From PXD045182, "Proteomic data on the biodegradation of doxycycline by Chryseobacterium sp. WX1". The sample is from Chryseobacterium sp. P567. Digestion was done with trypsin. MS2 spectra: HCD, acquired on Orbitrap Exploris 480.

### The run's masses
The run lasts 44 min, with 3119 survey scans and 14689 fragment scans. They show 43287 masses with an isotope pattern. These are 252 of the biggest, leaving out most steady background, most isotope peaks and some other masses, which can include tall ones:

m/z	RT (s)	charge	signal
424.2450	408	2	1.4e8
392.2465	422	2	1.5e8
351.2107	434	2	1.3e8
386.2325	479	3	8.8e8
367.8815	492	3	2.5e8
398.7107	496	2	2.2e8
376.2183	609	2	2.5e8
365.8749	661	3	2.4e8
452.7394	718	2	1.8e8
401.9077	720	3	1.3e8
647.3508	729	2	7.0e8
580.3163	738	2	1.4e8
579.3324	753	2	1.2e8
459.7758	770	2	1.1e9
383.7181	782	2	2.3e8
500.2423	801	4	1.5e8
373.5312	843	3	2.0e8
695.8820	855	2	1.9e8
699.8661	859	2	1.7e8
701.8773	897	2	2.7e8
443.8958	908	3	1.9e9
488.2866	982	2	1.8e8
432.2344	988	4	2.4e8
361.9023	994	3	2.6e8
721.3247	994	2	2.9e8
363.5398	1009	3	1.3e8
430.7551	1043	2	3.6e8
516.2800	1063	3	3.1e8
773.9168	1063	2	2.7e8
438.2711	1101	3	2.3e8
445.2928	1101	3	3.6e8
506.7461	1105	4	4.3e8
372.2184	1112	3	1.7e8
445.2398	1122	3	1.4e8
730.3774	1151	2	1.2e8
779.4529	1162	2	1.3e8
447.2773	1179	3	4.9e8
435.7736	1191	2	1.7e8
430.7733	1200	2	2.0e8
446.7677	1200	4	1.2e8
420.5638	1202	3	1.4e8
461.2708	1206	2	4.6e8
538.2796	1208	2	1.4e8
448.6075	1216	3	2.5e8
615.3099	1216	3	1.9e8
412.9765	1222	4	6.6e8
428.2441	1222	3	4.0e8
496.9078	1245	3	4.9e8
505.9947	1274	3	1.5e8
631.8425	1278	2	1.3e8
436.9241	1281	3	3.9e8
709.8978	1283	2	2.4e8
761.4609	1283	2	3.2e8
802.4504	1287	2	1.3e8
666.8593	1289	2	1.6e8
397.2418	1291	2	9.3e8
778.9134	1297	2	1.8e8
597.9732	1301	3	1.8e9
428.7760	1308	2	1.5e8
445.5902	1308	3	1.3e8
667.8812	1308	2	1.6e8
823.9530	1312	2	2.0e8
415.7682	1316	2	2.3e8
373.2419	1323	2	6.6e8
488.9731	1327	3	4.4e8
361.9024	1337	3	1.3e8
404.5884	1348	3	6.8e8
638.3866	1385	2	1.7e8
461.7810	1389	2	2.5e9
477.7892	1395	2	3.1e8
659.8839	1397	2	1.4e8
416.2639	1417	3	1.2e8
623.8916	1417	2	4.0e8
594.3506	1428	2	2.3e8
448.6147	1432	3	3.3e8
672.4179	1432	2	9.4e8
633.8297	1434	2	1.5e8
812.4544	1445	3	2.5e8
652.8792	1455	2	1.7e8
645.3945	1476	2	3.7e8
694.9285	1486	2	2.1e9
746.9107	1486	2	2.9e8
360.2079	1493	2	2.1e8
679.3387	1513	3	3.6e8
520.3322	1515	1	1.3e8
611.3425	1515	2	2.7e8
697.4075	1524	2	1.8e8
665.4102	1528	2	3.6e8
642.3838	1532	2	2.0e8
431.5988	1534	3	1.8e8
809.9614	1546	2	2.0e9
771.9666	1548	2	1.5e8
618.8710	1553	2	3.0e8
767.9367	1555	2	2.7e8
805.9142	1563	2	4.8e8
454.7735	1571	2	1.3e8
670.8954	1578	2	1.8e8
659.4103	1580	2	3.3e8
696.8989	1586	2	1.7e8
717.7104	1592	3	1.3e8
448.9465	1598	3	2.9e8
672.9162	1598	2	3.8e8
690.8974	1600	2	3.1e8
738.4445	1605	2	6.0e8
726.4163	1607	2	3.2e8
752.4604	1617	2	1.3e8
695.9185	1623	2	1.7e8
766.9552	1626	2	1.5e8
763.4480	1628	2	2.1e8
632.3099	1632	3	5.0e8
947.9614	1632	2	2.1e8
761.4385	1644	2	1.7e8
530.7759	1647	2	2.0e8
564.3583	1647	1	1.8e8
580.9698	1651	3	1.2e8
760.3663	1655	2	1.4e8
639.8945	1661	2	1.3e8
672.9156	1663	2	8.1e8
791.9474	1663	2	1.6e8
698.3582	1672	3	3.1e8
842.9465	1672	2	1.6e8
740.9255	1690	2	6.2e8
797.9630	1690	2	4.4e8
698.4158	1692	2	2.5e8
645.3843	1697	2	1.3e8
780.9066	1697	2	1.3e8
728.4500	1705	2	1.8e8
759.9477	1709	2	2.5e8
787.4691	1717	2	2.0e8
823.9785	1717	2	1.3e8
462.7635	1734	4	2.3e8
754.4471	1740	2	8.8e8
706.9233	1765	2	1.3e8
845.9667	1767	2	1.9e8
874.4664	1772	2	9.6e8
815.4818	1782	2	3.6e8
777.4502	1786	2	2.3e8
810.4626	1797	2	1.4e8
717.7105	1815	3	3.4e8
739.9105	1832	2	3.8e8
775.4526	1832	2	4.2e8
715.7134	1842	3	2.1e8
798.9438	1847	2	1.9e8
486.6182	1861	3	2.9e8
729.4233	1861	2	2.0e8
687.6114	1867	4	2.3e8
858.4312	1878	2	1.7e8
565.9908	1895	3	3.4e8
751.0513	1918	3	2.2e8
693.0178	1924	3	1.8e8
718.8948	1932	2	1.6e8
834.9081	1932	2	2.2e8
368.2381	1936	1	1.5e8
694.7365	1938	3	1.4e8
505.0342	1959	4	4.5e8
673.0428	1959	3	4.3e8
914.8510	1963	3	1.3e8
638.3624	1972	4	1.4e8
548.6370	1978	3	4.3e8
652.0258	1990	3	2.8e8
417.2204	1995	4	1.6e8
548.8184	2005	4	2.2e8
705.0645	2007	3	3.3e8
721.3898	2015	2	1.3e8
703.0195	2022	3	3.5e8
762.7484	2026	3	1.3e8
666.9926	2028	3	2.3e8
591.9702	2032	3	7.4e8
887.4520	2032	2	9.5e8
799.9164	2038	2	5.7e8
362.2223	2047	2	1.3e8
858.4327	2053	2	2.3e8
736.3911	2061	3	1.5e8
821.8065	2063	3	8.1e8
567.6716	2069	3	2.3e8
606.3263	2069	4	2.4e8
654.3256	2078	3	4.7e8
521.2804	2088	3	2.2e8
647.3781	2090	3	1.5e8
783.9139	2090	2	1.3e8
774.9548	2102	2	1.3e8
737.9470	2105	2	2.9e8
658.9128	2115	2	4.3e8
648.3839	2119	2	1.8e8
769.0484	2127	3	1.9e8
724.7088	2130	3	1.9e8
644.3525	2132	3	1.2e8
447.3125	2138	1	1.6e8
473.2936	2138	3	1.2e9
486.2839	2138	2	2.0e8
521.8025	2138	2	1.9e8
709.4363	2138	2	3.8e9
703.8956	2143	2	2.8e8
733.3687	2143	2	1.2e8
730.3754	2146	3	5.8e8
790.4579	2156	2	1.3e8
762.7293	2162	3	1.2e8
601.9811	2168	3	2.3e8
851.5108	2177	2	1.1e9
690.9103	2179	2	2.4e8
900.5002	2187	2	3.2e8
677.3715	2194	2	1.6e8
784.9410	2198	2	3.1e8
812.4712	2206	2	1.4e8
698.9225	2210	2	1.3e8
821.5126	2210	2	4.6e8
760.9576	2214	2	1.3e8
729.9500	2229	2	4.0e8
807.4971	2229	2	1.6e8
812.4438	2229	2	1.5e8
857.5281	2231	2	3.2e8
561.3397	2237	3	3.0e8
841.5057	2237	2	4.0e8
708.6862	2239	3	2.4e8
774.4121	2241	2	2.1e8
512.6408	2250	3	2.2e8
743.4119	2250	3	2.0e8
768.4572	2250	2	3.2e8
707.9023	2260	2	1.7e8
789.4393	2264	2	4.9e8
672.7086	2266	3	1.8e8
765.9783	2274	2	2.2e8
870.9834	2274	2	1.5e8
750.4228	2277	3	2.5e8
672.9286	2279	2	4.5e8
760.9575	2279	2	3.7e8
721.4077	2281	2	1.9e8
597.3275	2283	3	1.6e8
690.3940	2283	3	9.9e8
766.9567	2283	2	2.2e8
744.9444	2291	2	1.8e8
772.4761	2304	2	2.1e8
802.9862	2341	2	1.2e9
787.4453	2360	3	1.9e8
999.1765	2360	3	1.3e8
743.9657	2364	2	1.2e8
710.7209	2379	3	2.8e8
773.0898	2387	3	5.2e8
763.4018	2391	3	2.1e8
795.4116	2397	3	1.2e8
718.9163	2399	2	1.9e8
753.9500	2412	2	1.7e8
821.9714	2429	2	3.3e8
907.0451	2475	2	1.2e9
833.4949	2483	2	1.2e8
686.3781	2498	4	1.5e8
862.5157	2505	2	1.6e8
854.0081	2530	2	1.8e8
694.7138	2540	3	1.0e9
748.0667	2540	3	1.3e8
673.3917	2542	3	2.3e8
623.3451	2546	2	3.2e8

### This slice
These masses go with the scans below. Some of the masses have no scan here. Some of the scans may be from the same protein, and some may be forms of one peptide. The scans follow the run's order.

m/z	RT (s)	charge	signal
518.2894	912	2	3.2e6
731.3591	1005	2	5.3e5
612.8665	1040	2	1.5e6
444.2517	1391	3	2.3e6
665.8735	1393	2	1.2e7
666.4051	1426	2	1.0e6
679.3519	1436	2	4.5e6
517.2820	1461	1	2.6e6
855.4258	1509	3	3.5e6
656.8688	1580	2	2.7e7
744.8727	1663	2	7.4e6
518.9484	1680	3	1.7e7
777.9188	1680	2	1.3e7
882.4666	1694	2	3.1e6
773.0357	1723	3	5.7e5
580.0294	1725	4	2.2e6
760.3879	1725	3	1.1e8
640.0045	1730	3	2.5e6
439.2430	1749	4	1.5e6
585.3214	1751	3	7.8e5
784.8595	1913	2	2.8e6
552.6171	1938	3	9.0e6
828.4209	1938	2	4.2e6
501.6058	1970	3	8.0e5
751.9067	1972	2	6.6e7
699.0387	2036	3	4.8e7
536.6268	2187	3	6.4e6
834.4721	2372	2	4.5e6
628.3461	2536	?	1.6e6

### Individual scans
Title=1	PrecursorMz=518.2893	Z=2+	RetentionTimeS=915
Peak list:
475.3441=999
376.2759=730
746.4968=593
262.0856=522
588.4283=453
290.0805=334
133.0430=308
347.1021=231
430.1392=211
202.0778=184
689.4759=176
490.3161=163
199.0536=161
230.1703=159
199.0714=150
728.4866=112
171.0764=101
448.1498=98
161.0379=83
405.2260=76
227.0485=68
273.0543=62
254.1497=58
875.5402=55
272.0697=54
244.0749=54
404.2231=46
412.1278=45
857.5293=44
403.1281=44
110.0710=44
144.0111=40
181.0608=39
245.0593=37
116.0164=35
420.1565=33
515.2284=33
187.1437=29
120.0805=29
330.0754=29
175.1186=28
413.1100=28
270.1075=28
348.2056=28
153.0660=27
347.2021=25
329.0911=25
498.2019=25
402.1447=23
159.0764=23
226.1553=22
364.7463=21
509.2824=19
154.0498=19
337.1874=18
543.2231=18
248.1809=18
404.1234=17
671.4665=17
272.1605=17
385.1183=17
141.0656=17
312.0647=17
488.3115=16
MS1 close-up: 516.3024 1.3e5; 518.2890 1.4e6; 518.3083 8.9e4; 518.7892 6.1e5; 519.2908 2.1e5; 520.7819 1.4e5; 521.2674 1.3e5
Suggested sequence: C(+57.02)EGTIVK(+229.16)
Confidence: 99%
Alternative assignments: none in contention
Source protein: RNA ligase (ATP) (EU348_14590, A0A411DPP0, Chryseobacterium indologenes)
Fragment assignments:
mz,ion
133.0430,a(1)
141.0656,internal-GT-H2O
159.0764,internal-GT
230.1703,cleaved tag
254.1497,internal-GTI-H2O
262.0856,a(2)
272.0697,b(2)-H2O
272.1605,internal-GTI
290.0805,b(2)
329.0911,b(3)-H2O
347.1021,b(3)
364.7463,y(5)-H2O²⁺
376.2759,y(1)
420.1565,a(4)
430.1392,b(4)-H2O
448.1498,b(4)
475.3441,y(2)
509.2824,parent-H2O²⁺
543.2231,b(5)-H2O
588.4283,y(3)
671.4665,y(4)-H2O
689.4759,y(4)
728.4866,y(5)-H2O
746.4968,y(5)
857.5293,y(6)-H2O
875.5402,y(6)

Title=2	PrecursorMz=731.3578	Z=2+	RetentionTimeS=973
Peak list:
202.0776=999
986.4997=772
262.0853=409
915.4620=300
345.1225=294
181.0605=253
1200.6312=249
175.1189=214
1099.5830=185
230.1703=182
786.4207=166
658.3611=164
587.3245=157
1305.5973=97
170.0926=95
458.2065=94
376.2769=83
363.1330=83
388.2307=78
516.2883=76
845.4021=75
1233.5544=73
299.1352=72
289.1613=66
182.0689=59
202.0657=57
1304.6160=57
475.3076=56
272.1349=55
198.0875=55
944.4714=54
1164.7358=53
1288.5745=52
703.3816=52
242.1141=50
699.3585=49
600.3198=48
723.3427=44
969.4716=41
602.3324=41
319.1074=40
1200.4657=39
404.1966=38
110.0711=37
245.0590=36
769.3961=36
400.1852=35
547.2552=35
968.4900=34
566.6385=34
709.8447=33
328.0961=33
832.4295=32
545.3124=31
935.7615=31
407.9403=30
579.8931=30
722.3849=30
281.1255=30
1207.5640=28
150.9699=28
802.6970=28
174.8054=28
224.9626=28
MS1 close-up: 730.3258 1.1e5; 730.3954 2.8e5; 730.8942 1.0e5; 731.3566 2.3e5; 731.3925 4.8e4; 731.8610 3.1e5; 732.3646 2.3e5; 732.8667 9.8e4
Suggested sequence: NM(+15.99)TIAEQAAQVNR
Confidence: 99%
Alternative assignments: none in contention
Source protein: Inosine-5'-monophosphate dehydrogenase (guaB, A0A411DHV2, Chryseobacterium indologenes)
Fragment assignments:
mz,ion
175.1189,y(1)
198.0875,b(2)-CH4SO
245.0590,b(2)-NH3
262.0853,b(2)
272.1349,y(2)-NH3
289.1613,y(2)
299.1352,b(3)-CH4SO
345.1225,b(3)-H2O
363.1330,b(3)
388.2307,y(3)
400.1852,internal-AEQA
458.2065,b(4)-H2O
516.2883,y(4)
547.2552,b(5)
587.3245,y(5)
658.3611,y(6)
699.3585,parent-CH4SO²⁺
769.3961,y(7)-NH3
786.4207,y(7)
915.4620,y(8)
968.4900,y(9)-H2O
969.4716,y(9)-NH3
986.4997,y(9)
1099.5830,y(10)
1200.6312,y(11)

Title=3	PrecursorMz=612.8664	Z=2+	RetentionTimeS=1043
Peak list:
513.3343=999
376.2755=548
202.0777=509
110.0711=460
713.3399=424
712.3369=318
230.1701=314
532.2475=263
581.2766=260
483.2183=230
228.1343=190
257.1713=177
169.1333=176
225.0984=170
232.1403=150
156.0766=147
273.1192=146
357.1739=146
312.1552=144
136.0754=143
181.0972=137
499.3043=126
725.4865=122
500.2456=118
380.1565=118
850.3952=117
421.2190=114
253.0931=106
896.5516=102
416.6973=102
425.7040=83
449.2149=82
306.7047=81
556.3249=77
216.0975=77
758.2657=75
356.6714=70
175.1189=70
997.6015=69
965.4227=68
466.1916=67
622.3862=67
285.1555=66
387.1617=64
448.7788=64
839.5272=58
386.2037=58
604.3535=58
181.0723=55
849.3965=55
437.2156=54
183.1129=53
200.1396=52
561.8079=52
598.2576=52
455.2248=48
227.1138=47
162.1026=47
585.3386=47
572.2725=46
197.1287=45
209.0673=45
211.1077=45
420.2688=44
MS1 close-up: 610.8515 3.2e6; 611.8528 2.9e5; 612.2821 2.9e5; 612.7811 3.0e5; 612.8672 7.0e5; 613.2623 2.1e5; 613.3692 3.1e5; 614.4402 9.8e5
Suggested sequence: LNTGNIVHK(+229.16)
Confidence: 99%
Alternative assignments: none in contention
Source protein: TonB-dependent siderophore receptor (EU348_19685, A0A411DSC4, Chryseobacterium indologenes)
Fragment assignments:
mz,ion
110.0711,immonium H
200.1396,a(2)
211.1077,b(2)-NH3
228.1343,b(2)
230.1701,cleaved tag
273.1192,internal-NTG
285.1555,internal-GNI
312.1552,b(3)-NH3
376.2755,y(1)
386.2037,b(4)
387.1617,internal-NTGN
420.2688,y(5)²⁺
448.7788,y(6)²⁺
483.2183,b(5)-NH3
499.3043,y(7)²⁺
500.2456,b(5)
513.3343,y(2)
556.3249,y(8)²⁺
604.3535,parent-NH3²⁺
725.4865,y(4)
839.5272,y(5)
896.5516,y(6)
997.6015,y(7)

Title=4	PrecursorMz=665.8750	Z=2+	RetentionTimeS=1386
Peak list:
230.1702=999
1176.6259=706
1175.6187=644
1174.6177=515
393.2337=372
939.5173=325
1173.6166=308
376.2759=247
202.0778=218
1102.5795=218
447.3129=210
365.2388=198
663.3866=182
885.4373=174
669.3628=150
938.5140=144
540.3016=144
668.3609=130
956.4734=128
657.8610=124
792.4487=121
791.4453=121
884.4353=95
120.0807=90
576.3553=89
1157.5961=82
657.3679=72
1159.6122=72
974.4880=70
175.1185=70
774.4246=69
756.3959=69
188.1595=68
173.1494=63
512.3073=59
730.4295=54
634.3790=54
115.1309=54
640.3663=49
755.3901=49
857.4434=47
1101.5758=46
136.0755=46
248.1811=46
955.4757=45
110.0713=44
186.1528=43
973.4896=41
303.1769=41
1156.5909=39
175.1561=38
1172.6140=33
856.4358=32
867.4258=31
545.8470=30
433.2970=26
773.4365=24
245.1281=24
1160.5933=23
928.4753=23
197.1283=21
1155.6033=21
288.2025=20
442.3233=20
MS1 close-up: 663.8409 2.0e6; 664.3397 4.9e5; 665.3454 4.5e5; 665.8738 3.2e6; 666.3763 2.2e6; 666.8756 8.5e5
Suggested sequence: (+229.16)-YFQSEAK(+229.16)
Confidence: 99%
Alternative assignments: none in contention
Source protein: Inosine-5'-monophosphate dehydrogenase (guaB, A0A411DHV2, Chryseobacterium indologenes)
Fragment assignments:
mz,ion
120.0807,immonium F
136.0755,immonium Y
230.1702,cleaved tag
365.2388,a(1)
376.2759,y(1)
393.2337,b(1)
447.3129,y(2)
512.3073,a(2)
540.3016,b(2)
576.3553,y(3)
640.3663,a(3)
663.3866,y(4)
668.3609,b(3)
755.3901,b(4)
773.4365,y(5)-H2O
774.4246,y(5)-NH3
791.4453,y(5)
792.4487,y(5) isotope
856.4358,a(5)
884.4353,b(5)
938.5140,y(6)
955.4757,b(6)

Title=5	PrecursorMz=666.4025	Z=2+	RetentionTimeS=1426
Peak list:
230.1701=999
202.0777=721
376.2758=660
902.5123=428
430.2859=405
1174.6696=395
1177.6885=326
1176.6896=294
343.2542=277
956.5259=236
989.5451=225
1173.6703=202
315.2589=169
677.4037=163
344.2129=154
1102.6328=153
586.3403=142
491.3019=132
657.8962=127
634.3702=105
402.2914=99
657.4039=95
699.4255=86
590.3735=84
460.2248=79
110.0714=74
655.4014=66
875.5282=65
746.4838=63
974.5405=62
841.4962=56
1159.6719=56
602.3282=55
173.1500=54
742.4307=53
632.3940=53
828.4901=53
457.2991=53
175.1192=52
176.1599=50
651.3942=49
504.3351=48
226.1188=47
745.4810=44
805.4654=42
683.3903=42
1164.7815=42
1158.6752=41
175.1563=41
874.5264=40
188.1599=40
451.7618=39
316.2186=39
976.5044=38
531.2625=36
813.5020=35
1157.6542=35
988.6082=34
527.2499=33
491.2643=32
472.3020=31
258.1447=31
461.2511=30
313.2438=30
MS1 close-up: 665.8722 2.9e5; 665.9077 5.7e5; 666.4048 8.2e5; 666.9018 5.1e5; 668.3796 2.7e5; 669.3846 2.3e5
Suggested sequence: (+229.16)-LSPQSVDK(+229.16)
Confidence: 95%
Alternative assignments: none in contention
Source protein: Catalase (EU348_14725, A0A411DPQ6, Chryseobacterium indologenes)
Fragment assignments:
mz,ion
230.1701,cleaved tag
315.2589,a(1)
343.2542,b(1)
376.2758,y(1)
402.2914,a(2)
430.2859,b(2)
451.7618,y(6)²⁺
491.3019,y(2)
527.2499,internal-PQSVD
590.3735,y(3)
655.4014,b(4)
677.4037,y(4)
742.4307,b(5)
805.4654,y(5)
813.5020,a(6)
841.4962,b(6)
902.5123,y(6)
956.5259,b(7)
989.5451,y(7)

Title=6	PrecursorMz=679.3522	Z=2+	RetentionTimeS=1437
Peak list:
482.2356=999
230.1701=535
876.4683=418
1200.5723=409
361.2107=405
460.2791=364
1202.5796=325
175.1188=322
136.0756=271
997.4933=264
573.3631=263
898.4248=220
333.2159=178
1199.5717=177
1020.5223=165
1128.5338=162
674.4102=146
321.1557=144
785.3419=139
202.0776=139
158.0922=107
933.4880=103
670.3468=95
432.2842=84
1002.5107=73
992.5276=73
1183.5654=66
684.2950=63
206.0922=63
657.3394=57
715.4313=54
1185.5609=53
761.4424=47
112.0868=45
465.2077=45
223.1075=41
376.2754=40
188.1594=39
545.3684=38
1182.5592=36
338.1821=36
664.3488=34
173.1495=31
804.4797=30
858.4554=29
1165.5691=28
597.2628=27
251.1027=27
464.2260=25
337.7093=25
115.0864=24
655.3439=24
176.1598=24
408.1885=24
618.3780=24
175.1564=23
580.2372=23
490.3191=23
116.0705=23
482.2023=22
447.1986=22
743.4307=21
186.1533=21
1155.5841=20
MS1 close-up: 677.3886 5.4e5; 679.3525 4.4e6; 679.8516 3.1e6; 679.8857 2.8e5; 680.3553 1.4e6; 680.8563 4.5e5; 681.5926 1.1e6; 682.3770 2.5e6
Suggested sequence: (+229.16)-MVITSDGSYR
Confidence: 99%
Alternative assignments: none in contention
Source protein: Acetate--CoA ligase (acs, A0AAD0YT04, Chryseobacterium indologenes)
Fragment assignments:
mz,ion
112.0868,immonium R-NH3
136.0756,immonium Y
158.0922,y(1)-NH3
175.1188,y(1)
223.1075,internal-SY-CO
230.1701,cleaved tag
251.1027,internal-SY
321.1557,y(2)-NH3
333.2159,a(1)
338.1821,y(2)
361.2107,b(1)
408.1885,y(3)-NH3
432.2842,a(2)
460.2791,b(2)
464.2260,y(4)-H2O
465.2077,y(4)-NH3
482.2356,y(4)
545.3684,a(3)
573.3631,b(3)
580.2372,y(5)-NH3
597.2628,y(5)
670.3468,parent-H2O²⁺
674.4102,b(4)
684.2950,y(6)
743.4307,b(5)-H2O
761.4424,b(5)
785.3419,y(7)
858.4554,b(6)-H2O
876.4683,b(6)
898.4248,y(8)
933.4880,b(7)
992.5276,a(8)
997.4933,y(9)
1002.5107,b(8)-H2O
1020.5223,b(8)
1165.5691,b(9)-H2O

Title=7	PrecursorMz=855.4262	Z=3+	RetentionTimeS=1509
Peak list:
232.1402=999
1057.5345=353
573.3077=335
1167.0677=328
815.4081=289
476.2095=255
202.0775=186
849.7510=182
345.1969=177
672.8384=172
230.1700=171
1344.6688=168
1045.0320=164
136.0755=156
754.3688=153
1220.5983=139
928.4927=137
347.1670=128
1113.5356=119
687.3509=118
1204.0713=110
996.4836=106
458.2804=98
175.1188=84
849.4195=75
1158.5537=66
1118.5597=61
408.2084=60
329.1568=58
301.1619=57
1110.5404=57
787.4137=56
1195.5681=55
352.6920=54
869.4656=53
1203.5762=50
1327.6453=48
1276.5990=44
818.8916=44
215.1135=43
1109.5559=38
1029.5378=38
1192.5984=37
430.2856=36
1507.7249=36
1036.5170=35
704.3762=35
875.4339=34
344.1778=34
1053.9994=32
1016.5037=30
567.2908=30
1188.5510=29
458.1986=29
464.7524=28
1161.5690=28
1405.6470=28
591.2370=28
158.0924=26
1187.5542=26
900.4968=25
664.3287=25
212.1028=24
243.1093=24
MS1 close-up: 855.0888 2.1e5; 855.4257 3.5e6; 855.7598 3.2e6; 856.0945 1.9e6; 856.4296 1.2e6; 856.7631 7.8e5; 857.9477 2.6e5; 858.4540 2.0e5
Suggested sequence: (+229.16)-DIDNQLEYPNANK(+229.16)DQ(+0.98)N(+0.98)GR
Confidence: 99%
Alternative assignments: none in contention
Source protein: Inosine-5'-monophosphate dehydrogenase (guaB, A0A411DHV2, Chryseobacterium indologenes)
Fragment assignments:
mz,ion
136.0755,immonium Y
158.0924,y(1)-NH3
175.1188,y(1)
212.1028,internal-PN
215.1135,y(2)-NH3
230.1700,cleaved tag
232.1402,y(2)
243.1093,internal-NQ
329.1568,y(3)-H2O
345.1969,b(1)
347.1670,y(3)
430.2856,a(2)
458.1986,y(4)-H2O
458.2804,b(2)
476.2095,y(4)
567.2908,y(8)²⁺
573.3077,b(3)
591.2370,y(5)
664.3287,y(10)-NH3²⁺
672.8384,y(10)²⁺
687.3509,b(4)
754.3688,y(11)²⁺
787.4137,a(5)
815.4081,b(5)
818.8916,y(12)²⁺
849.4195,parent-H2O³⁺
849.7510,parent-NH3³⁺
869.4656,internal-PNANK(+229.16)D
875.4339,y(13)²⁺
900.4968,a(6)
928.4927,b(6)
996.4836,y(15)²⁺
1029.5378,a(7)
1036.5170,b(14)-NH3²⁺
1045.0320,b(14)²⁺
1053.9994,y(16)²⁺
1057.5345,b(7)
1109.5559,b(15)²⁺
1110.5404,y(17)²⁺
1158.5537,b(16)-NH3²⁺
1167.0677,b(16)²⁺
1192.5984,a(8)
1195.5681,b(17)²⁺
1203.5762,b(8)-NH3
1220.5983,b(8)
1327.6453,y(10)-NH3
1344.6688,y(10)
1507.7249,y(11)

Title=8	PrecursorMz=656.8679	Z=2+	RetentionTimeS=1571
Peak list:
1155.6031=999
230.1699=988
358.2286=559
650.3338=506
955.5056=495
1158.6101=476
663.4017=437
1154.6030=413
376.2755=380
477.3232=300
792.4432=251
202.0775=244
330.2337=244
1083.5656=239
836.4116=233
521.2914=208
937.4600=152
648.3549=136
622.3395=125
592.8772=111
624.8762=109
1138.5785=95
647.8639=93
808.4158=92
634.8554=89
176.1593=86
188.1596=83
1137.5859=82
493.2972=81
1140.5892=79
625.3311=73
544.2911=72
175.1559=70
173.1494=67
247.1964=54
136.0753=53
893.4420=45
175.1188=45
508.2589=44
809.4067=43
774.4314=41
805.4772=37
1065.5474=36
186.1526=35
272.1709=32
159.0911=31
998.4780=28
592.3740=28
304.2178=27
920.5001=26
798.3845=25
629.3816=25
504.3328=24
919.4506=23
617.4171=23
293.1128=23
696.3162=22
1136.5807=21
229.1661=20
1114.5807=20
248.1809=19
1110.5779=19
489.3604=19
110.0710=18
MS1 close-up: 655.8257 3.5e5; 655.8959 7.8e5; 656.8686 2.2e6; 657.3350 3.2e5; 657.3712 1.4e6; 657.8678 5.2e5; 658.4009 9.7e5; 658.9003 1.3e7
Suggested sequence: (+229.16)-YDGMIQK(+229.16)
Confidence: 65%
Alternative assignments: none in contention
Source protein: N-acetyltransferase (EU348_07020, A0A411DL07, Chryseobacterium indologenes), if the peptide is right
Fragment assignments:
mz,ion
136.0753,immonium Y
230.1699,cleaved tag
376.2755,y(1)
504.3328,y(2)
508.2589,b(2)
617.4171,y(3)
647.8639,parent-H2O²⁺
648.3549,parent-NH3²⁺
696.3162,b(4)
805.4772,y(5)
809.4067,b(5)
919.4506,b(6)-H2O
920.5001,y(6)
937.4600,b(6)

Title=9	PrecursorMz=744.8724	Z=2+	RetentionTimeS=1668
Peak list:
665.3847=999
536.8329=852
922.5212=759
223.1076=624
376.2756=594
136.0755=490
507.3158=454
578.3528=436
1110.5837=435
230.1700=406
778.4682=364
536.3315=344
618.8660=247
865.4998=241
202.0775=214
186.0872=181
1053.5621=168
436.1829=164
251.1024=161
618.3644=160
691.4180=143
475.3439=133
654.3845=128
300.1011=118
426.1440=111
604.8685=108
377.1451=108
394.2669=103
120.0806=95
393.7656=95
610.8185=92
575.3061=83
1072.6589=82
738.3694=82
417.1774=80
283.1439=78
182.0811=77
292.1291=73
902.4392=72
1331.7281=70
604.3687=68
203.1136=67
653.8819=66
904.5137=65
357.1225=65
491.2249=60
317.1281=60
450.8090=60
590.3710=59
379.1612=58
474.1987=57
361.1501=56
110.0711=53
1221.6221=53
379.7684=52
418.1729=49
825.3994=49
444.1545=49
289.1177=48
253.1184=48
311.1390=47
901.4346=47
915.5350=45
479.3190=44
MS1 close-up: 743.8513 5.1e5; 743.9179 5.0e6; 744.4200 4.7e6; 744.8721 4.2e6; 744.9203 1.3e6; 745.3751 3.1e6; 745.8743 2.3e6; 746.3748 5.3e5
Suggested sequence: SYQGMGSLSAMK(+229.16)
Confidence: 99%
Alternative assignments: none in contention
Source protein: Inosine-5'-monophosphate dehydrogenase (guaB, A0A411DHV2, Chryseobacterium indologenes)
Fragment assignments:
mz,ion
136.0755,immonium Y
186.0872,internal-QG
223.1076,a(2)
230.1700,cleaved tag
251.1024,b(2)
292.1291,internal-YQ
317.1281,internal-QGM
361.1501,b(3)-H2O
376.2756,y(1)
379.1612,b(3)
418.1729,b(4)-H2O
436.1829,b(4)
507.3158,y(2)
578.3528,y(3)
610.8185,y(10)-H2O²⁺
665.3847,y(4)
778.4682,y(5)
865.4998,y(6)
904.5137,y(7)-H2O
922.5212,y(7)
1053.5621,y(8)
1110.5837,y(9)
1221.6221,y(10)-NH3

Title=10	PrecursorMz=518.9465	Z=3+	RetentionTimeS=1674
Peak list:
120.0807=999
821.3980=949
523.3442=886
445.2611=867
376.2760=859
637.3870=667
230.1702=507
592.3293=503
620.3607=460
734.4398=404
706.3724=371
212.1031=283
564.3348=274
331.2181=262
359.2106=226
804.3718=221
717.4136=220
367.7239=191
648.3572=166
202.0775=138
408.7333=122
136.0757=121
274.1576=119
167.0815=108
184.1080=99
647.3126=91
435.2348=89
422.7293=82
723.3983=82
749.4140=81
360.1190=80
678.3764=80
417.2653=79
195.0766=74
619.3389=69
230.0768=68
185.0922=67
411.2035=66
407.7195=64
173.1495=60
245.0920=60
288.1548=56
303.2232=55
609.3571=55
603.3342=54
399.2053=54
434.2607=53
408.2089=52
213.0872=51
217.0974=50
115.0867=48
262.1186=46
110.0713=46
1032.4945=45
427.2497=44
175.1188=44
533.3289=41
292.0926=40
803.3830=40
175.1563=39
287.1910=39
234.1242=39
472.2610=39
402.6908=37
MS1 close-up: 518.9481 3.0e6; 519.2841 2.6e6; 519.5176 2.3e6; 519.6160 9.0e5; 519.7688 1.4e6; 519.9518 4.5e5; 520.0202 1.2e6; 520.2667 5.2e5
Suggested sequence: (+229.16)-TNFNDPNFK(+229.16)
Confidence: 99%
Alternative assignments: none in contention
Source protein: TonB-dependent siderophore receptor (EU348_19685, A0A411DSC4, Chryseobacterium indologenes)
Fragment assignments:
mz,ion
120.0807,immonium F
184.1080,internal-PN-CO
185.0922,internal-DP-CO
212.1031,internal-PN
213.0872,internal-DP
230.0768,internal-ND
230.1702,cleaved tag
234.1242,internal-NF-CO
262.1186,internal-NF
303.2232,a(1)
331.2181,b(1)
359.2106,y(4)-NH3²⁺
367.7239,y(4)²⁺
376.2760,y(1)
417.2653,a(2)
427.2497,b(2)-H2O
445.2611,b(2)
523.3442,y(2)
564.3348,a(3)
592.3293,b(3)
620.3607,y(3)-NH3
637.3870,y(3)
678.3764,a(4)
706.3724,b(4)
717.4136,y(4)-NH3
734.4398,y(4)
803.3830,b(5)-H2O
804.3718,b(5)-NH3
821.3980,b(5)
1032.4945,b(7)

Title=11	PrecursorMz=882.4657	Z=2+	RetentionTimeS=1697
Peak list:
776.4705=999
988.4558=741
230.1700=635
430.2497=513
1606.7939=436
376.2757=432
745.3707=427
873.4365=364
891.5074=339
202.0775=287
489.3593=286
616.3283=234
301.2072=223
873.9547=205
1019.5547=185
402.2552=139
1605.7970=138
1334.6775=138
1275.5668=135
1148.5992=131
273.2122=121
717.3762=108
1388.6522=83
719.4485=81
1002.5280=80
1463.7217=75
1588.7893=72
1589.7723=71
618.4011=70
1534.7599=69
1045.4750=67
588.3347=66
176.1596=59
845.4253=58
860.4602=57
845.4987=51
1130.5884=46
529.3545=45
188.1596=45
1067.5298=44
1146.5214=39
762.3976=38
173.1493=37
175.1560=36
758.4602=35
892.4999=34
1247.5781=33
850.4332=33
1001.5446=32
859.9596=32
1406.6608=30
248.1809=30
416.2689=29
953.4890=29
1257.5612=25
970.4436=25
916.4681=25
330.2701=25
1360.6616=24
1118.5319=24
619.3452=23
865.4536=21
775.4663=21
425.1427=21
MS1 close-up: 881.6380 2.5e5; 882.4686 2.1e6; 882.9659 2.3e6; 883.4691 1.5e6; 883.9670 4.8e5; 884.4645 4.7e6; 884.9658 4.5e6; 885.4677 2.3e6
Suggested sequence: (+229.16)-AEWEQN(+0.98)GTELK(+229.16)
Confidence: 99%
Alternative assignments: none in contention
Source protein: tRNA pseudouridine synthase A (truA, A0AAD1DW18, Chryseobacterium indologenes)
Fragment assignments:
mz,ion
230.1700,cleaved tag
273.2122,a(1)
301.2072,b(1)
376.2757,y(1)
402.2552,a(2)
430.2497,b(2)
489.3593,y(2)
588.3347,a(3)
616.3283,b(3)
618.4011,y(3)
717.3762,a(4)
719.4485,y(4)
745.3707,b(4)
758.4602,y(5)-H2O
776.4705,y(5)
873.4365,b(5)
873.9547,parent-NH3²⁺
970.4436,b(6)-H2O
988.4558,b(6)
1001.5446,y(7)-H2O
1002.5280,y(7)-NH3
1019.5547,y(7)
1045.4750,b(7)
1118.5319,a(8)
1130.5884,y(8)-H2O
1146.5214,b(8)
1148.5992,y(8)
1247.5781,a(9)
1257.5612,b(9)-H2O
1275.5668,b(9)
1334.6775,y(9)
1360.6616,a(10)
1388.6522,b(10)
1463.7217,y(10)

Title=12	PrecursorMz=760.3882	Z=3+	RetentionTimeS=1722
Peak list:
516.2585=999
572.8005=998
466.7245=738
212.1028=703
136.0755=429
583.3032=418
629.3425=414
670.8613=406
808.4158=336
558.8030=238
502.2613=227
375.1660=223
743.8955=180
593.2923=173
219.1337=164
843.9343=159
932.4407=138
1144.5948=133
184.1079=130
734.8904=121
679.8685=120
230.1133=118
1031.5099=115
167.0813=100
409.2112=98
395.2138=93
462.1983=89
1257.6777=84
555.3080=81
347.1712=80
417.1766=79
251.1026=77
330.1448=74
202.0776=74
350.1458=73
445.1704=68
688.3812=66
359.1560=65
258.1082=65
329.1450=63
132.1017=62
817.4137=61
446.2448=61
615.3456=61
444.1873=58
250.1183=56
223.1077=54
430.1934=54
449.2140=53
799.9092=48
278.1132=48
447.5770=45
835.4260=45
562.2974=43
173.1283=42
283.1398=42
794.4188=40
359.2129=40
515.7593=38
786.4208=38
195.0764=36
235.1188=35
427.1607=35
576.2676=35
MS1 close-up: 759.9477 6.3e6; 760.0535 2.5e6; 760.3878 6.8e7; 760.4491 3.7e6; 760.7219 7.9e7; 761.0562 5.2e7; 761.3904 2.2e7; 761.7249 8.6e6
Suggested sequence: (+229.16)-ESHPHDVIITQEAPNYSL
Confidence: 99%
Alternative assignments: none in contention
Source protein: Inosine-5'-monophosphate dehydrogenase (guaB, A0A411DHV2, Chryseobacterium indologenes)
Fragment assignments:
mz,ion
132.1017,y(1)
136.0755,immonium Y
184.1079,internal-PN-CO
212.1028,internal-PN
219.1337,y(2)
223.1077,internal-YS-CO
230.1133,internal-TQ
235.1188,internal-HP
250.1183,internal-NY-CO
251.1026,internal-YS
258.1082,internal-QE
278.1132,internal-NY
283.1398,internal-APN
329.1450,internal-QEA
350.1458,internal-PHD
359.1560,internal-TQE
359.2129,b(1)
375.1660,internal-PNY
409.2112,b(5)²⁺
430.1934,internal-TQEA
446.2448,b(2)
449.2140,internal-PHDV
462.1983,internal-PNYS
466.7245,b(6)²⁺
516.2585,b(7)²⁺
555.3080,a(3)
562.2974,internal-PHDVI
572.8005,b(8)²⁺
576.2676,y(5)-NH3
583.3032,b(3)
593.2923,y(5)
629.3425,b(9)²⁺
670.8613,b(10)-H2O²⁺
679.8685,b(10)²⁺
734.8904,b(11)-H2O²⁺
743.8955,b(11)²⁺
799.9092,b(12)-NH3²⁺
808.4158,b(12)²⁺
817.4137,b(5)
835.4260,b(13)-NH3²⁺
843.9343,b(13)²⁺
932.4407,b(6)
1031.5099,b(7)
1144.5948,b(8)
1257.6777,b(9)

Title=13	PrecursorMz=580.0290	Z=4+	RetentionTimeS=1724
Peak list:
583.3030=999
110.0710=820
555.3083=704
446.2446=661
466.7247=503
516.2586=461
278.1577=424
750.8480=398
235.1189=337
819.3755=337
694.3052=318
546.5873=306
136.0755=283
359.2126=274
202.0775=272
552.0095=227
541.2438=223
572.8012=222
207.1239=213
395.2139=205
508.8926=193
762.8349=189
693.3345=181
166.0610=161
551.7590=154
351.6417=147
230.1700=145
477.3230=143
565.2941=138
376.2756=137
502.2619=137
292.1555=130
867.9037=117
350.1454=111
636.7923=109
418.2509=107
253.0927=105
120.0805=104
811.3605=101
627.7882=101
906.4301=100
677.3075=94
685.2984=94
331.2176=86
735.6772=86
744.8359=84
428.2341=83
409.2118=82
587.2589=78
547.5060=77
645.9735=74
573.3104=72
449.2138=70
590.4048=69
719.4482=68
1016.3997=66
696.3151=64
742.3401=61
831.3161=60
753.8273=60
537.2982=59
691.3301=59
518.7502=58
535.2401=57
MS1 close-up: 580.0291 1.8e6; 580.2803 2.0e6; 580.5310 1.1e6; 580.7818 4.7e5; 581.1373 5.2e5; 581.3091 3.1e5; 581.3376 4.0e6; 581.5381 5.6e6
Relative to scan 12, this peptide measures about 37.94 Da heavier. Recurring here: that scan's b(1), b(2), b(3), b(5)²⁺, b(6)²⁺, b(7)²⁺ and b(8)²⁺.
Suggested sequence: (+229.16)-ESHPHDVIITQEAPNYSL with a calcium ion in place of two protons (+37.947 Da) (unlocalised)
Confidence: 90%
Alternative assignments: none in contention
Source protein: Inosine-5'-monophosphate dehydrogenase (guaB, A0A411DHV2, Chryseobacterium indologenes)
Fragment assignments:
mz,ion
110.0710,immonium H
136.0755,immonium Y
207.1239,internal-HP-CO
230.1700,cleaved tag
235.1189,internal-HP
253.0927,internal-HD
292.1555,b(3)²⁺
331.2176,a(1)
350.1454,internal-PHD
359.2126,b(1)
409.2118,b(5)²⁺
418.2509,a(2)
428.2341,b(2)-H2O
446.2446,b(2)
449.2138,internal-PHDV
466.7247,b(6)²⁺
516.2586,b(7)²⁺
555.3083,a(3)
565.2941,b(3)-H2O
572.8012,b(8)²⁺
583.3030,b(3)
645.9735,b(15)³⁺
819.3755,y(14)²⁺
831.3161,y(7)
867.9037,y(15)²⁺

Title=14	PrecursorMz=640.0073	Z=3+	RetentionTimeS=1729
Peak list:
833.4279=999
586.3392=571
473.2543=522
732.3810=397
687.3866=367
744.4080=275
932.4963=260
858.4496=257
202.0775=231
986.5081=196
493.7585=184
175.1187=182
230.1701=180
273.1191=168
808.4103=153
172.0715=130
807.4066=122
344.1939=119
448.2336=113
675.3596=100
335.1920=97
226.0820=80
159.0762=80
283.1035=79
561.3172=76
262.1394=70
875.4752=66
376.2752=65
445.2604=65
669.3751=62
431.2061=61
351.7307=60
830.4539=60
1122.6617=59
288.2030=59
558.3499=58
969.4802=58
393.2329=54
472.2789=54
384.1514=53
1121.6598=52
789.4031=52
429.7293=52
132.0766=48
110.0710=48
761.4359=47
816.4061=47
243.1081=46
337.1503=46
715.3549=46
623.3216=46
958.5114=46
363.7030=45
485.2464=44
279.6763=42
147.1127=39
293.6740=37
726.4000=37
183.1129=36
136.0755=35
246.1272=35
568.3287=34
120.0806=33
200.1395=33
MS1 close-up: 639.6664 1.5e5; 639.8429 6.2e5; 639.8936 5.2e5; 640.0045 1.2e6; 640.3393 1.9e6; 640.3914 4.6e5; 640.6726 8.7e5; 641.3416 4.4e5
Suggested sequence: (+229.16)-NEITGNQVTGNLC(+57.02)IR
Confidence: 99%
Alternative assignments: none in contention
Source protein: Acetate--CoA ligase (acs, A0AAD0YT04, Chryseobacterium indologenes)
Fragment assignments:
mz,ion
159.0762,internal-TG
172.0715,internal-GN
175.1187,y(1)
230.1701,cleaved tag
243.1081,internal-NQ
273.1191,internal-TGN
288.2030,y(2)
431.2061,y(3)-NH3
445.2604,a(2)
448.2336,y(3)
473.2543,b(2)
558.3499,a(3)
561.3172,y(4)
568.3287,b(3)-H2O
586.3392,b(3)
669.3751,b(4)-H2O
675.3596,y(5)
687.3866,b(4)
715.3549,y(6)-NH3
726.4000,b(5)-H2O
732.3810,y(6)
744.4080,b(5)
816.4061,y(7)-NH3
830.4539,a(6)
833.4279,y(7)
858.4496,b(6)
932.4963,y(8)
958.5114,a(7)
969.4802,b(7)-NH3
986.5081,b(7)

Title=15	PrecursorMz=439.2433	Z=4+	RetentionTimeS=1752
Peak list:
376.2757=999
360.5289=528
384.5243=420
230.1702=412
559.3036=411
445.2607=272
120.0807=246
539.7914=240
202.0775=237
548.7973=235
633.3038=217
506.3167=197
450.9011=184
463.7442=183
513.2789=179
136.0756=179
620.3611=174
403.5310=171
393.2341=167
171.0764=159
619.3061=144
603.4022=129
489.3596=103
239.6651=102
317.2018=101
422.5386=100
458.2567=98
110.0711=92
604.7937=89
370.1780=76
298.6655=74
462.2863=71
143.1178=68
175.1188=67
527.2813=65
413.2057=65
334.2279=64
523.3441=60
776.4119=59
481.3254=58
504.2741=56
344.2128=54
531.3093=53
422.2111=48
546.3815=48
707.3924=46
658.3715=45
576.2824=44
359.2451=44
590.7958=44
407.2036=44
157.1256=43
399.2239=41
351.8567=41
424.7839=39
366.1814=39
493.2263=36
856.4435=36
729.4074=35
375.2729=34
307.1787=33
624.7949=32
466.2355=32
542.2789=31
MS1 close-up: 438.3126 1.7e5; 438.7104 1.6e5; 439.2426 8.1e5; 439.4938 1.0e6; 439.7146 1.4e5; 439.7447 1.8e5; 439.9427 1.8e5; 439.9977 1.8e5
Suggested sequence: (+229.16)-SQNVAVIGDGGIK(+229.16) + a calcium ion in place of two protons (+37.947 Da) (site open)
Confidence: 90%
Alternative assignments: none in contention
Source protein: Inosine-5'-monophosphate dehydrogenase (guaB, A0A411DHV2, Chryseobacterium indologenes)
Fragment assignments:
mz,ion
230.1702,cleaved tag
317.2018,b(1)
359.2451,y(1)-NH3
370.1780,y(5)-NH3²⁺
376.2757,y(1)
407.2036,y(6)²⁺
445.2607,b(2)
463.7442,y(7)²⁺
489.3596,y(2)
504.2741,y(8)-H2O²⁺
513.2789,y(8)²⁺
531.3093,a(3)
539.7914,y(9)-H2O²⁺
542.2789,b(3)-NH3
546.3815,y(3)
548.7973,y(9)²⁺
559.3036,b(3)
603.4022,y(4)
658.3715,b(4)
729.4074,b(5)

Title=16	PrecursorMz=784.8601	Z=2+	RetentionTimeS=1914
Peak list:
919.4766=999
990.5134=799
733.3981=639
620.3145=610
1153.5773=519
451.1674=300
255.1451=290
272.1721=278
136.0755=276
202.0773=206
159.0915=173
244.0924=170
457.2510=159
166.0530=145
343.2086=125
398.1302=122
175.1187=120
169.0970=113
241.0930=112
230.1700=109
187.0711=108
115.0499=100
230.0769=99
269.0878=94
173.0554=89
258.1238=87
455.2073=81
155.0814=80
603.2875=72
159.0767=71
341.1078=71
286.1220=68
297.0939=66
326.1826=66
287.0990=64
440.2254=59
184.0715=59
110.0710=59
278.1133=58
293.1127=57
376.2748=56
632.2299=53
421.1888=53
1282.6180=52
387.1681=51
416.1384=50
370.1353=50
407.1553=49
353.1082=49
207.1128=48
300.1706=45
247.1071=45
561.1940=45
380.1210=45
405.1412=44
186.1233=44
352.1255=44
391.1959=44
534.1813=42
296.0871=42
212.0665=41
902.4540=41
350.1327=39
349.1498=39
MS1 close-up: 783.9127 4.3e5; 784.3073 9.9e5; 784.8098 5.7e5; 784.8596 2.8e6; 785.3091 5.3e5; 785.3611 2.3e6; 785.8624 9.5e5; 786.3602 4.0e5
Suggested sequence: GDGGEYAWIYNAPR
Confidence: 99%
Alternative assignments: none in contention
Source protein: TonB-dependent siderophore receptor (EU348_19685, A0A411DSC4, Chryseobacterium indologenes)
Fragment assignments:
mz,ion
115.0499,internal-GG
136.0755,immonium Y
159.0767,internal-GE-CO
159.0915,immonium W
169.0970,internal-AP
173.0554,b(2)
175.1187,y(1)
187.0711,internal-GE
212.0665,b(3)-H2O
230.0769,b(3)
244.0924,internal-GGE
255.1451,y(2)-NH3
258.1238,internal-AW
269.0878,b(4)-H2O
272.1721,y(2)
278.1133,internal-YN
287.0990,b(4)
293.1127,internal-EY
300.1706,internal-WI
326.1826,y(3)-NH3
343.2086,y(3)
349.1498,internal-YNA
350.1327,internal-GEY
391.1959,internal-IYN
398.1302,b(5)-H2O
407.1553,internal-GGEY
416.1384,b(5)
421.1888,internal-YAW
440.2254,y(4)-NH3
457.2510,y(4)
561.1940,b(6)-H2O
603.2875,y(5)-NH3
620.3145,y(5)
632.2299,b(7)-H2O
733.3981,y(6)
902.4540,y(7)-NH3
919.4766,y(7)
990.5134,y(8)
1153.5773,y(9)
1282.6180,y(10)

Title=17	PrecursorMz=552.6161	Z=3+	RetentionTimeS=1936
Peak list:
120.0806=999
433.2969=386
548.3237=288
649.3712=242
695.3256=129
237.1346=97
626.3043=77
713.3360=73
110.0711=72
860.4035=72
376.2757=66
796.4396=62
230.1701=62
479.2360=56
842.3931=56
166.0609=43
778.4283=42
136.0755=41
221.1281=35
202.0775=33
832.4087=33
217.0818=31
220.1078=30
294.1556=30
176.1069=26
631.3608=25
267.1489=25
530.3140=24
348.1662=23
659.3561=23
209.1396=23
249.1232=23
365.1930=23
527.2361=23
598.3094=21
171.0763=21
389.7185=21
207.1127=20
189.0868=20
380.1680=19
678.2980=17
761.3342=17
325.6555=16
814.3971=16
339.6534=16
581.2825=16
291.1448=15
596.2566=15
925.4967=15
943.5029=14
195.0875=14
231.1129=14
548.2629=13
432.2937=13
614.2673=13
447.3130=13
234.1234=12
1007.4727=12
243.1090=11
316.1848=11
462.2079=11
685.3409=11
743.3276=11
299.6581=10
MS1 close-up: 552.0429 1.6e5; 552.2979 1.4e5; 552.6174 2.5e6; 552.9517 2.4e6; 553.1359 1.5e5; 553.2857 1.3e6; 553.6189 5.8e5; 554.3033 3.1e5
Suggested sequence: VHGANFSFFTDGK(+229.16)
Confidence: 99%
Alternative assignments: none in contention
Source protein: RNA ligase (ATP) (EU348_14590, A0A411DPP0, Chryseobacterium indologenes)
Fragment assignments:
mz,ion
110.0711,immonium H
120.0806,immonium F
189.0868,internal-TD-CO
195.0875,internal-HG
209.1396,a(2)
217.0818,internal-TD
221.1281,internal-FT-CO
230.1701,cleaved tag
231.1129,internal-FT-H2O
237.1346,b(2)
243.1090,internal-GAN
249.1232,internal-FT
294.1556,b(3)
316.1848,y(4)-H2O²⁺
348.1662,b(7)-H2O²⁺
365.1930,b(4)
376.2757,y(1)
380.1680,internal-HGAN
389.7185,y(5)-H2O²⁺
433.2969,y(2)
462.2079,b(5)-NH3
479.2360,b(5)
530.3140,y(3)-H2O
548.3237,y(3)
598.3094,a(6)
626.3043,b(6)
631.3608,y(4)-H2O
649.3712,y(4)
685.3409,a(7)
695.3256,b(7)-H2O
713.3360,b(7)
778.4283,y(5)-H2O
796.4396,y(5)
832.4087,a(8)
842.3931,b(8)-H2O
860.4035,b(8)
925.4967,y(6)-H2O
943.5029,y(6)
1007.4727,b(9)

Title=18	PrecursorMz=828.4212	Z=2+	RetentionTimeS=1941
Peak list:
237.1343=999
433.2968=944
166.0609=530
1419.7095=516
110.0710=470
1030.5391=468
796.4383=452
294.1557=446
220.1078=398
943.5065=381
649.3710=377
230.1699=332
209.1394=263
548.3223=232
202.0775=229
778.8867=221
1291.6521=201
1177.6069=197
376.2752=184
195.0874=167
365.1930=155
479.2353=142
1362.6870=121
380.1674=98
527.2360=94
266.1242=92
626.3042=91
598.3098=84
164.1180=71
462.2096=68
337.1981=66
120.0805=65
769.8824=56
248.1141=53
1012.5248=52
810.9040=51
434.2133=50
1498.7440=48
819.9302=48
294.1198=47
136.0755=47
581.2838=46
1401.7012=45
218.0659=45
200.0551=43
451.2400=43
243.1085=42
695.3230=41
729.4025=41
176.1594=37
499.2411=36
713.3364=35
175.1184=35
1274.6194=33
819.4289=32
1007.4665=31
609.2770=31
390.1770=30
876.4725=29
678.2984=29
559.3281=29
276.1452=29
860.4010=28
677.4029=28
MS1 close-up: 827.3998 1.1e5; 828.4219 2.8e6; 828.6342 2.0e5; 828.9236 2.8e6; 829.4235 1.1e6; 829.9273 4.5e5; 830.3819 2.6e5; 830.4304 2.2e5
The same neutral mass as scan 17, in a different charge state and at about the same time. Recurring here: scan 17's b(8), b(9), y(1), y(2), y(3), y(4), y(5) and y(6).
Suggested sequence: VHGANFSFFTDGK(+229.16)
Confidence: 99%
Alternative assignments: none in contention
Source protein: RNA ligase (ATP) (EU348_14590, A0A411DPP0, Chryseobacterium indologenes)
Fragment assignments:
mz,ion
110.0710,immonium H
120.0805,immonium F
195.0874,internal-HG
209.1394,a(2)
230.1699,cleaved tag
237.1343,b(2)
243.1085,internal-GAN
266.1242,internal-HGA
276.1452,b(3)-H2O
294.1557,b(3)
337.1981,a(4)
365.1930,b(4)
376.2752,y(1)
380.1674,internal-HGAN
390.1770,internal-GANF
433.2968,y(2)
451.2400,a(5)
462.2096,b(5)-NH3
479.2353,b(5)
548.3223,y(3)
598.3098,a(6)
609.2770,b(6)-NH3
626.3042,b(6)
649.3710,y(4)
695.3230,b(7)-H2O
713.3364,b(7)
769.8824,y(12)-H2O²⁺
778.8867,y(12)²⁺
796.4383,y(5)
860.4010,b(8)
943.5065,y(6)
1007.4665,b(9)
1012.5248,y(7)-H2O
1030.5391,y(7)
1177.6069,y(8)
1274.6194,y(9)-NH3
1291.6521,y(9)
1362.6870,y(10)
1401.7012,y(11)-H2O
1419.7095,y(11)

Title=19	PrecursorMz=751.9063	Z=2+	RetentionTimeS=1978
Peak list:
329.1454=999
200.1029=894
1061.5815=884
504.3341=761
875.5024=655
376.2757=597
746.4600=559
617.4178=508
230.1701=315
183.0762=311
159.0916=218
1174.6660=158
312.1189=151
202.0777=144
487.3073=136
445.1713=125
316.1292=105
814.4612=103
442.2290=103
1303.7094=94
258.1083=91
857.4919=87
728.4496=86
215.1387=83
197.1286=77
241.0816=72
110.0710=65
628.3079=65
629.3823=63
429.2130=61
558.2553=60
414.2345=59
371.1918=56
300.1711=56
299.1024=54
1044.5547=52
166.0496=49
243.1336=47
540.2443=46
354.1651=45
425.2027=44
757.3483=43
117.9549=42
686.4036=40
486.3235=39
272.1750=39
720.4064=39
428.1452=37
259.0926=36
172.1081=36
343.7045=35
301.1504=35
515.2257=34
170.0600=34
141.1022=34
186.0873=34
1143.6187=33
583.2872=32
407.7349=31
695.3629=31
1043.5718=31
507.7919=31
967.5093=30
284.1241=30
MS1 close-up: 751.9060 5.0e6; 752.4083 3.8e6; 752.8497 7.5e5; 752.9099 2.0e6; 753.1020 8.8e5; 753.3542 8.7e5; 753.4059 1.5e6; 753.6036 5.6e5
Suggested sequence: AQEIWEEIQK(+229.16)
Confidence: 99%
Alternative assignments: none in contention
Source protein: RNA ligase (ATP) (EU348_14590, A0A411DPP0, Chryseobacterium indologenes)
Fragment assignments:
mz,ion
159.0916,immonium W
172.1081,a(2)
183.0762,b(2)-NH3
200.1029,b(2)
215.1387,internal-EI-CO
230.1701,cleaved tag
241.0816,internal-EE-H2O
243.1336,internal-EI
258.1083,internal-QE
259.0926,internal-EE
272.1750,internal-IW-CO
300.1711,internal-IW
301.1504,a(3)
312.1189,b(3)-NH3
316.1292,internal-WE
329.1454,b(3)
371.1918,internal-QEI
376.2757,y(1)
414.2345,a(4)
425.2027,b(4)-NH3
429.2130,internal-EIW
442.2290,b(4)
445.1713,internal-WEE
486.3235,y(2)-H2O
487.3073,y(2)-NH3
504.3341,y(2)
558.2553,internal-EIWE
617.4178,y(3)
628.3079,b(5)
728.4496,y(4)-H2O
746.4600,y(4)
757.3483,b(6)
857.4919,y(5)-H2O
875.5024,y(5)
1043.5718,y(6)-H2O
1044.5547,y(6)-NH3
1061.5815,y(6)
1174.6660,y(7)
1303.7094,y(8)

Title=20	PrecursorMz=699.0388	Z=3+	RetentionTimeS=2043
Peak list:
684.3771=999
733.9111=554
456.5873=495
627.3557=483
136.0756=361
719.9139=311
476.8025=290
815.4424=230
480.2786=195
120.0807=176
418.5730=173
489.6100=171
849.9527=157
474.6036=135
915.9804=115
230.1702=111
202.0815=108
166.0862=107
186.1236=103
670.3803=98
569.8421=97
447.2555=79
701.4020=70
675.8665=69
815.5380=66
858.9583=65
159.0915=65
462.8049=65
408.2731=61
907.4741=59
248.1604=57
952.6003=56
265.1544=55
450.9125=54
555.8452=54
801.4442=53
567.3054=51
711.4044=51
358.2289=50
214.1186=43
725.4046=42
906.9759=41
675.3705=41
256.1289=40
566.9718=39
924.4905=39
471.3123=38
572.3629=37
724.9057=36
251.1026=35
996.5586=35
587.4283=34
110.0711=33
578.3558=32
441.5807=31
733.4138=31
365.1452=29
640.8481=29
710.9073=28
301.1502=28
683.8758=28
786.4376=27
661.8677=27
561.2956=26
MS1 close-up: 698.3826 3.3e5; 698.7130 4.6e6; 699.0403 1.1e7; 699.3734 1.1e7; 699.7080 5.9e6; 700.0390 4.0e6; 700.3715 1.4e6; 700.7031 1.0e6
Suggested sequence: (+229.16)-K(+229.16)VEHWDNVYSNVF
Confidence: 99%
Alternative assignments: none in contention
Source protein: TonB-dependent siderophore receptor (EU348_19685, A0A411DSC4, Chryseobacterium indologenes)
Fragment assignments:
mz,ion
110.0711,immonium H
120.0807,immonium F
136.0756,immonium Y
159.0915,immonium W
166.0862,y(1)
186.1236,internal-NV-CO
202.0815,internal-SN
214.1186,internal-NV
230.1702,cleaved tag
251.1026,internal-YS
265.1544,y(2)
301.1502,internal-SNV
365.1452,internal-YSN
408.2731,b(3)²⁺
476.8025,b(4)²⁺
569.8421,b(5)²⁺
587.4283,b(1)
627.3557,b(6)²⁺
675.3705,b(7)-H2O²⁺
675.8665,b(7)-NH3²⁺
684.3771,b(7)²⁺
724.9057,b(8)-H2O²⁺
725.4046,b(8)-NH3²⁺
733.9111,b(8)²⁺
815.4424,b(9)²⁺
815.5380,b(3)
849.9527,b(10)-H2O²⁺
858.9583,b(10)²⁺
906.9759,b(11)-H2O²⁺
907.4741,b(11)-NH3²⁺
915.9804,b(11)²⁺
952.6003,b(4)

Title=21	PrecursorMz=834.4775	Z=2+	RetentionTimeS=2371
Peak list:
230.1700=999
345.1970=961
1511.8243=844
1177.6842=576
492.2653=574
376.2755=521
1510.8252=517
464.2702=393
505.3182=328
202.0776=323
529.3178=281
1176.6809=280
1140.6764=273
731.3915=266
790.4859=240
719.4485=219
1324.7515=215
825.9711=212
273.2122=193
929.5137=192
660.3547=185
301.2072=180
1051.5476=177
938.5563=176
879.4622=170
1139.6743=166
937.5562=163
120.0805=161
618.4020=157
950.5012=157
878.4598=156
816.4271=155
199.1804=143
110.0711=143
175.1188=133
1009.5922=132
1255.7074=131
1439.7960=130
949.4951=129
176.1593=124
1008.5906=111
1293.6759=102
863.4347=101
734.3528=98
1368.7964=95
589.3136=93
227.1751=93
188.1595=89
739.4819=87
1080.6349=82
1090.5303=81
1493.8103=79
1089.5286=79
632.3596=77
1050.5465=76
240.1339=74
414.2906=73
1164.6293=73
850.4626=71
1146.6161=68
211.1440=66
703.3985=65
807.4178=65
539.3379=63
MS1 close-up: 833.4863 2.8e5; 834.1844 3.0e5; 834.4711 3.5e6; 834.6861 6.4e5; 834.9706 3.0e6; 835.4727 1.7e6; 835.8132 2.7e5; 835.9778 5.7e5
Suggested sequence: (+229.16)-DFPAAFATIEK(+229.16)
Confidence: 99%
Alternative assignments: none in contention
Source protein: a variant or close relative of RNA ligase (ATP) (EU348_14590, A0A411DPP0, Chryseobacterium indologenes)
Fragment assignments:
mz,ion
120.0805,immonium F
230.1700,cleaved tag
240.1339,internal-PAA
345.1970,b(1)
376.2755,y(1)
464.2702,a(2)
492.2653,b(2)
505.3182,y(2)
589.3136,b(3)
618.4020,y(3)
632.3596,a(4)
660.3547,b(4)
703.3985,a(5)
719.4485,y(4)
731.3915,b(5)
790.4859,y(5)
850.4626,a(6)
878.4598,b(6)
879.4622,b(6) isotope
937.5562,y(6)
938.5563,y(6) isotope
949.4951,b(7)
1008.5906,y(7)
1009.5922,y(7) isotope
1050.5465,b(8)
1176.6809,y(9)

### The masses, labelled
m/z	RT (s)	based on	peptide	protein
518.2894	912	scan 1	C(+57.02)EGTIVK(+229.16)	RNA ligase (ATP) (A0A411DPP0)
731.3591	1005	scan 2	NM(+15.99)TIAEQAAQVNR	guaB
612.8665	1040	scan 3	LNTGNIVHK(+229.16)	TonB-dependent siderophore receptor (A0A411DSC4)
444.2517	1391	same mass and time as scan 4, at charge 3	(+229.16)-YFQSEAK(+229.16)	guaB
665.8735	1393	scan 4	(+229.16)-YFQSEAK(+229.16)	guaB
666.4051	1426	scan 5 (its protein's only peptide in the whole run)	(+229.16)-LSPQSVDK(+229.16)	Catalase (A0A411DPQ6) (rests on one peptide)
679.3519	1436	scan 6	(+229.16)-MVITSDGSYR	acs
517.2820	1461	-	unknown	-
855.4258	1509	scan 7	(+229.16)-DIDNQLEYPNANK(+229.16)DQ(+0.98)N(+0.98)GR	guaB
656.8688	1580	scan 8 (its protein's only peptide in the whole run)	(+229.16)-YDGMIQK(+229.16) (uncertain)	N-acetyltransferase (A0A411DL07), if the peptide is right (rests on one peptide)
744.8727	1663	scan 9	SYQGMGSLSAMK(+229.16)	guaB
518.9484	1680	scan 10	(+229.16)-TNFNDPNFK(+229.16)	TonB-dependent siderophore receptor (A0A411DSC4)
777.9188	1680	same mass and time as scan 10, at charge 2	(+229.16)-TNFNDPNFK(+229.16)	TonB-dependent siderophore receptor (A0A411DSC4)
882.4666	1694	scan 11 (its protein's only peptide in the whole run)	(+229.16)-AEWEQN(+0.98)GTELK(+229.16)	truA (rests on one peptide)
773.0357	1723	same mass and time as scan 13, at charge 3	(+229.16)-ESHPHDVIITQEAPNYSL plus a calcium ion in place of two protons (+37.947 Da), site not determined	guaB
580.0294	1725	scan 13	(+229.16)-ESHPHDVIITQEAPNYSL with a calcium ion in place of two protons (+37.947 Da); the site is not settled	guaB
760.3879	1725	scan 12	(+229.16)-ESHPHDVIITQEAPNYSL	guaB
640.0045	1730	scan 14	(+229.16)-NEITGNQVTGNLC(+57.02)IR	acs
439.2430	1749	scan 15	(+229.16)-SQNVAVIGDGGIK(+229.16) + a calcium ion in place of two protons (+37.947 Da) (site open)	guaB
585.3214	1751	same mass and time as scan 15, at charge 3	(+229.16)-SQNVAVIGDGGIK(+229.16), carrying a calcium ion in place of two protons (+37.947 Da) at an undetermined site	guaB
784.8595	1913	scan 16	GDGGEYAWIYNAPR	TonB-dependent siderophore receptor (A0A411DSC4)
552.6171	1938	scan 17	VHGANFSFFTDGK(+229.16)	RNA ligase (ATP) (A0A411DPP0)
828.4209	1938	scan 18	VHGANFSFFTDGK(+229.16)	RNA ligase (ATP) (A0A411DPP0)
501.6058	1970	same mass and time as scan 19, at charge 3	AQEIWEEIQK(+229.16)	RNA ligase (ATP) (A0A411DPP0)
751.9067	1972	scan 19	AQEIWEEIQK(+229.16)	RNA ligase (ATP) (A0A411DPP0)
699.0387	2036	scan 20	(+229.16)-K(+229.16)VEHWDNVYSNVF	TonB-dependent siderophore receptor (A0A411DSC4)
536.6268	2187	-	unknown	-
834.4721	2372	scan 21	(+229.16)-DFPAAFATIEK(+229.16)	a variant or close relative of RNA ligase (ATP) (A0A411DPP0)
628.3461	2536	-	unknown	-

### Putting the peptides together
- Scans 1, 17, 18, 19 and 21: 4 peptides of RNA ligase (ATP) (EU348_14590, A0A411DPP0, Chryseobacterium indologenes) or of its close relatives.
- Scans 2, 4, 7, 9, 12, 13 and 15: 6 peptides of Inosine-5'-monophosphate dehydrogenase (guaB, A0A411DHV2, Chryseobacterium indologenes). These scans cover residues 76-88, 202-219, 332-344, 386-397, 404-410 and 469-486 of its 486 residues.
- Scans 3, 10, 16 and 20: 4 peptides of TonB-dependent siderophore receptor (EU348_19685, A0A411DSC4, Chryseobacterium indologenes). These scans cover residues 93-105, 268-276, 351-359 and 695-708 of its 718 residues.
- Scans 6 and 14: 2 peptides of Acetate--CoA ligase (acs, A0AAD0YT04, Chryseobacterium indologenes). These scans cover residues 170-179 and 440-454 of its 635 residues.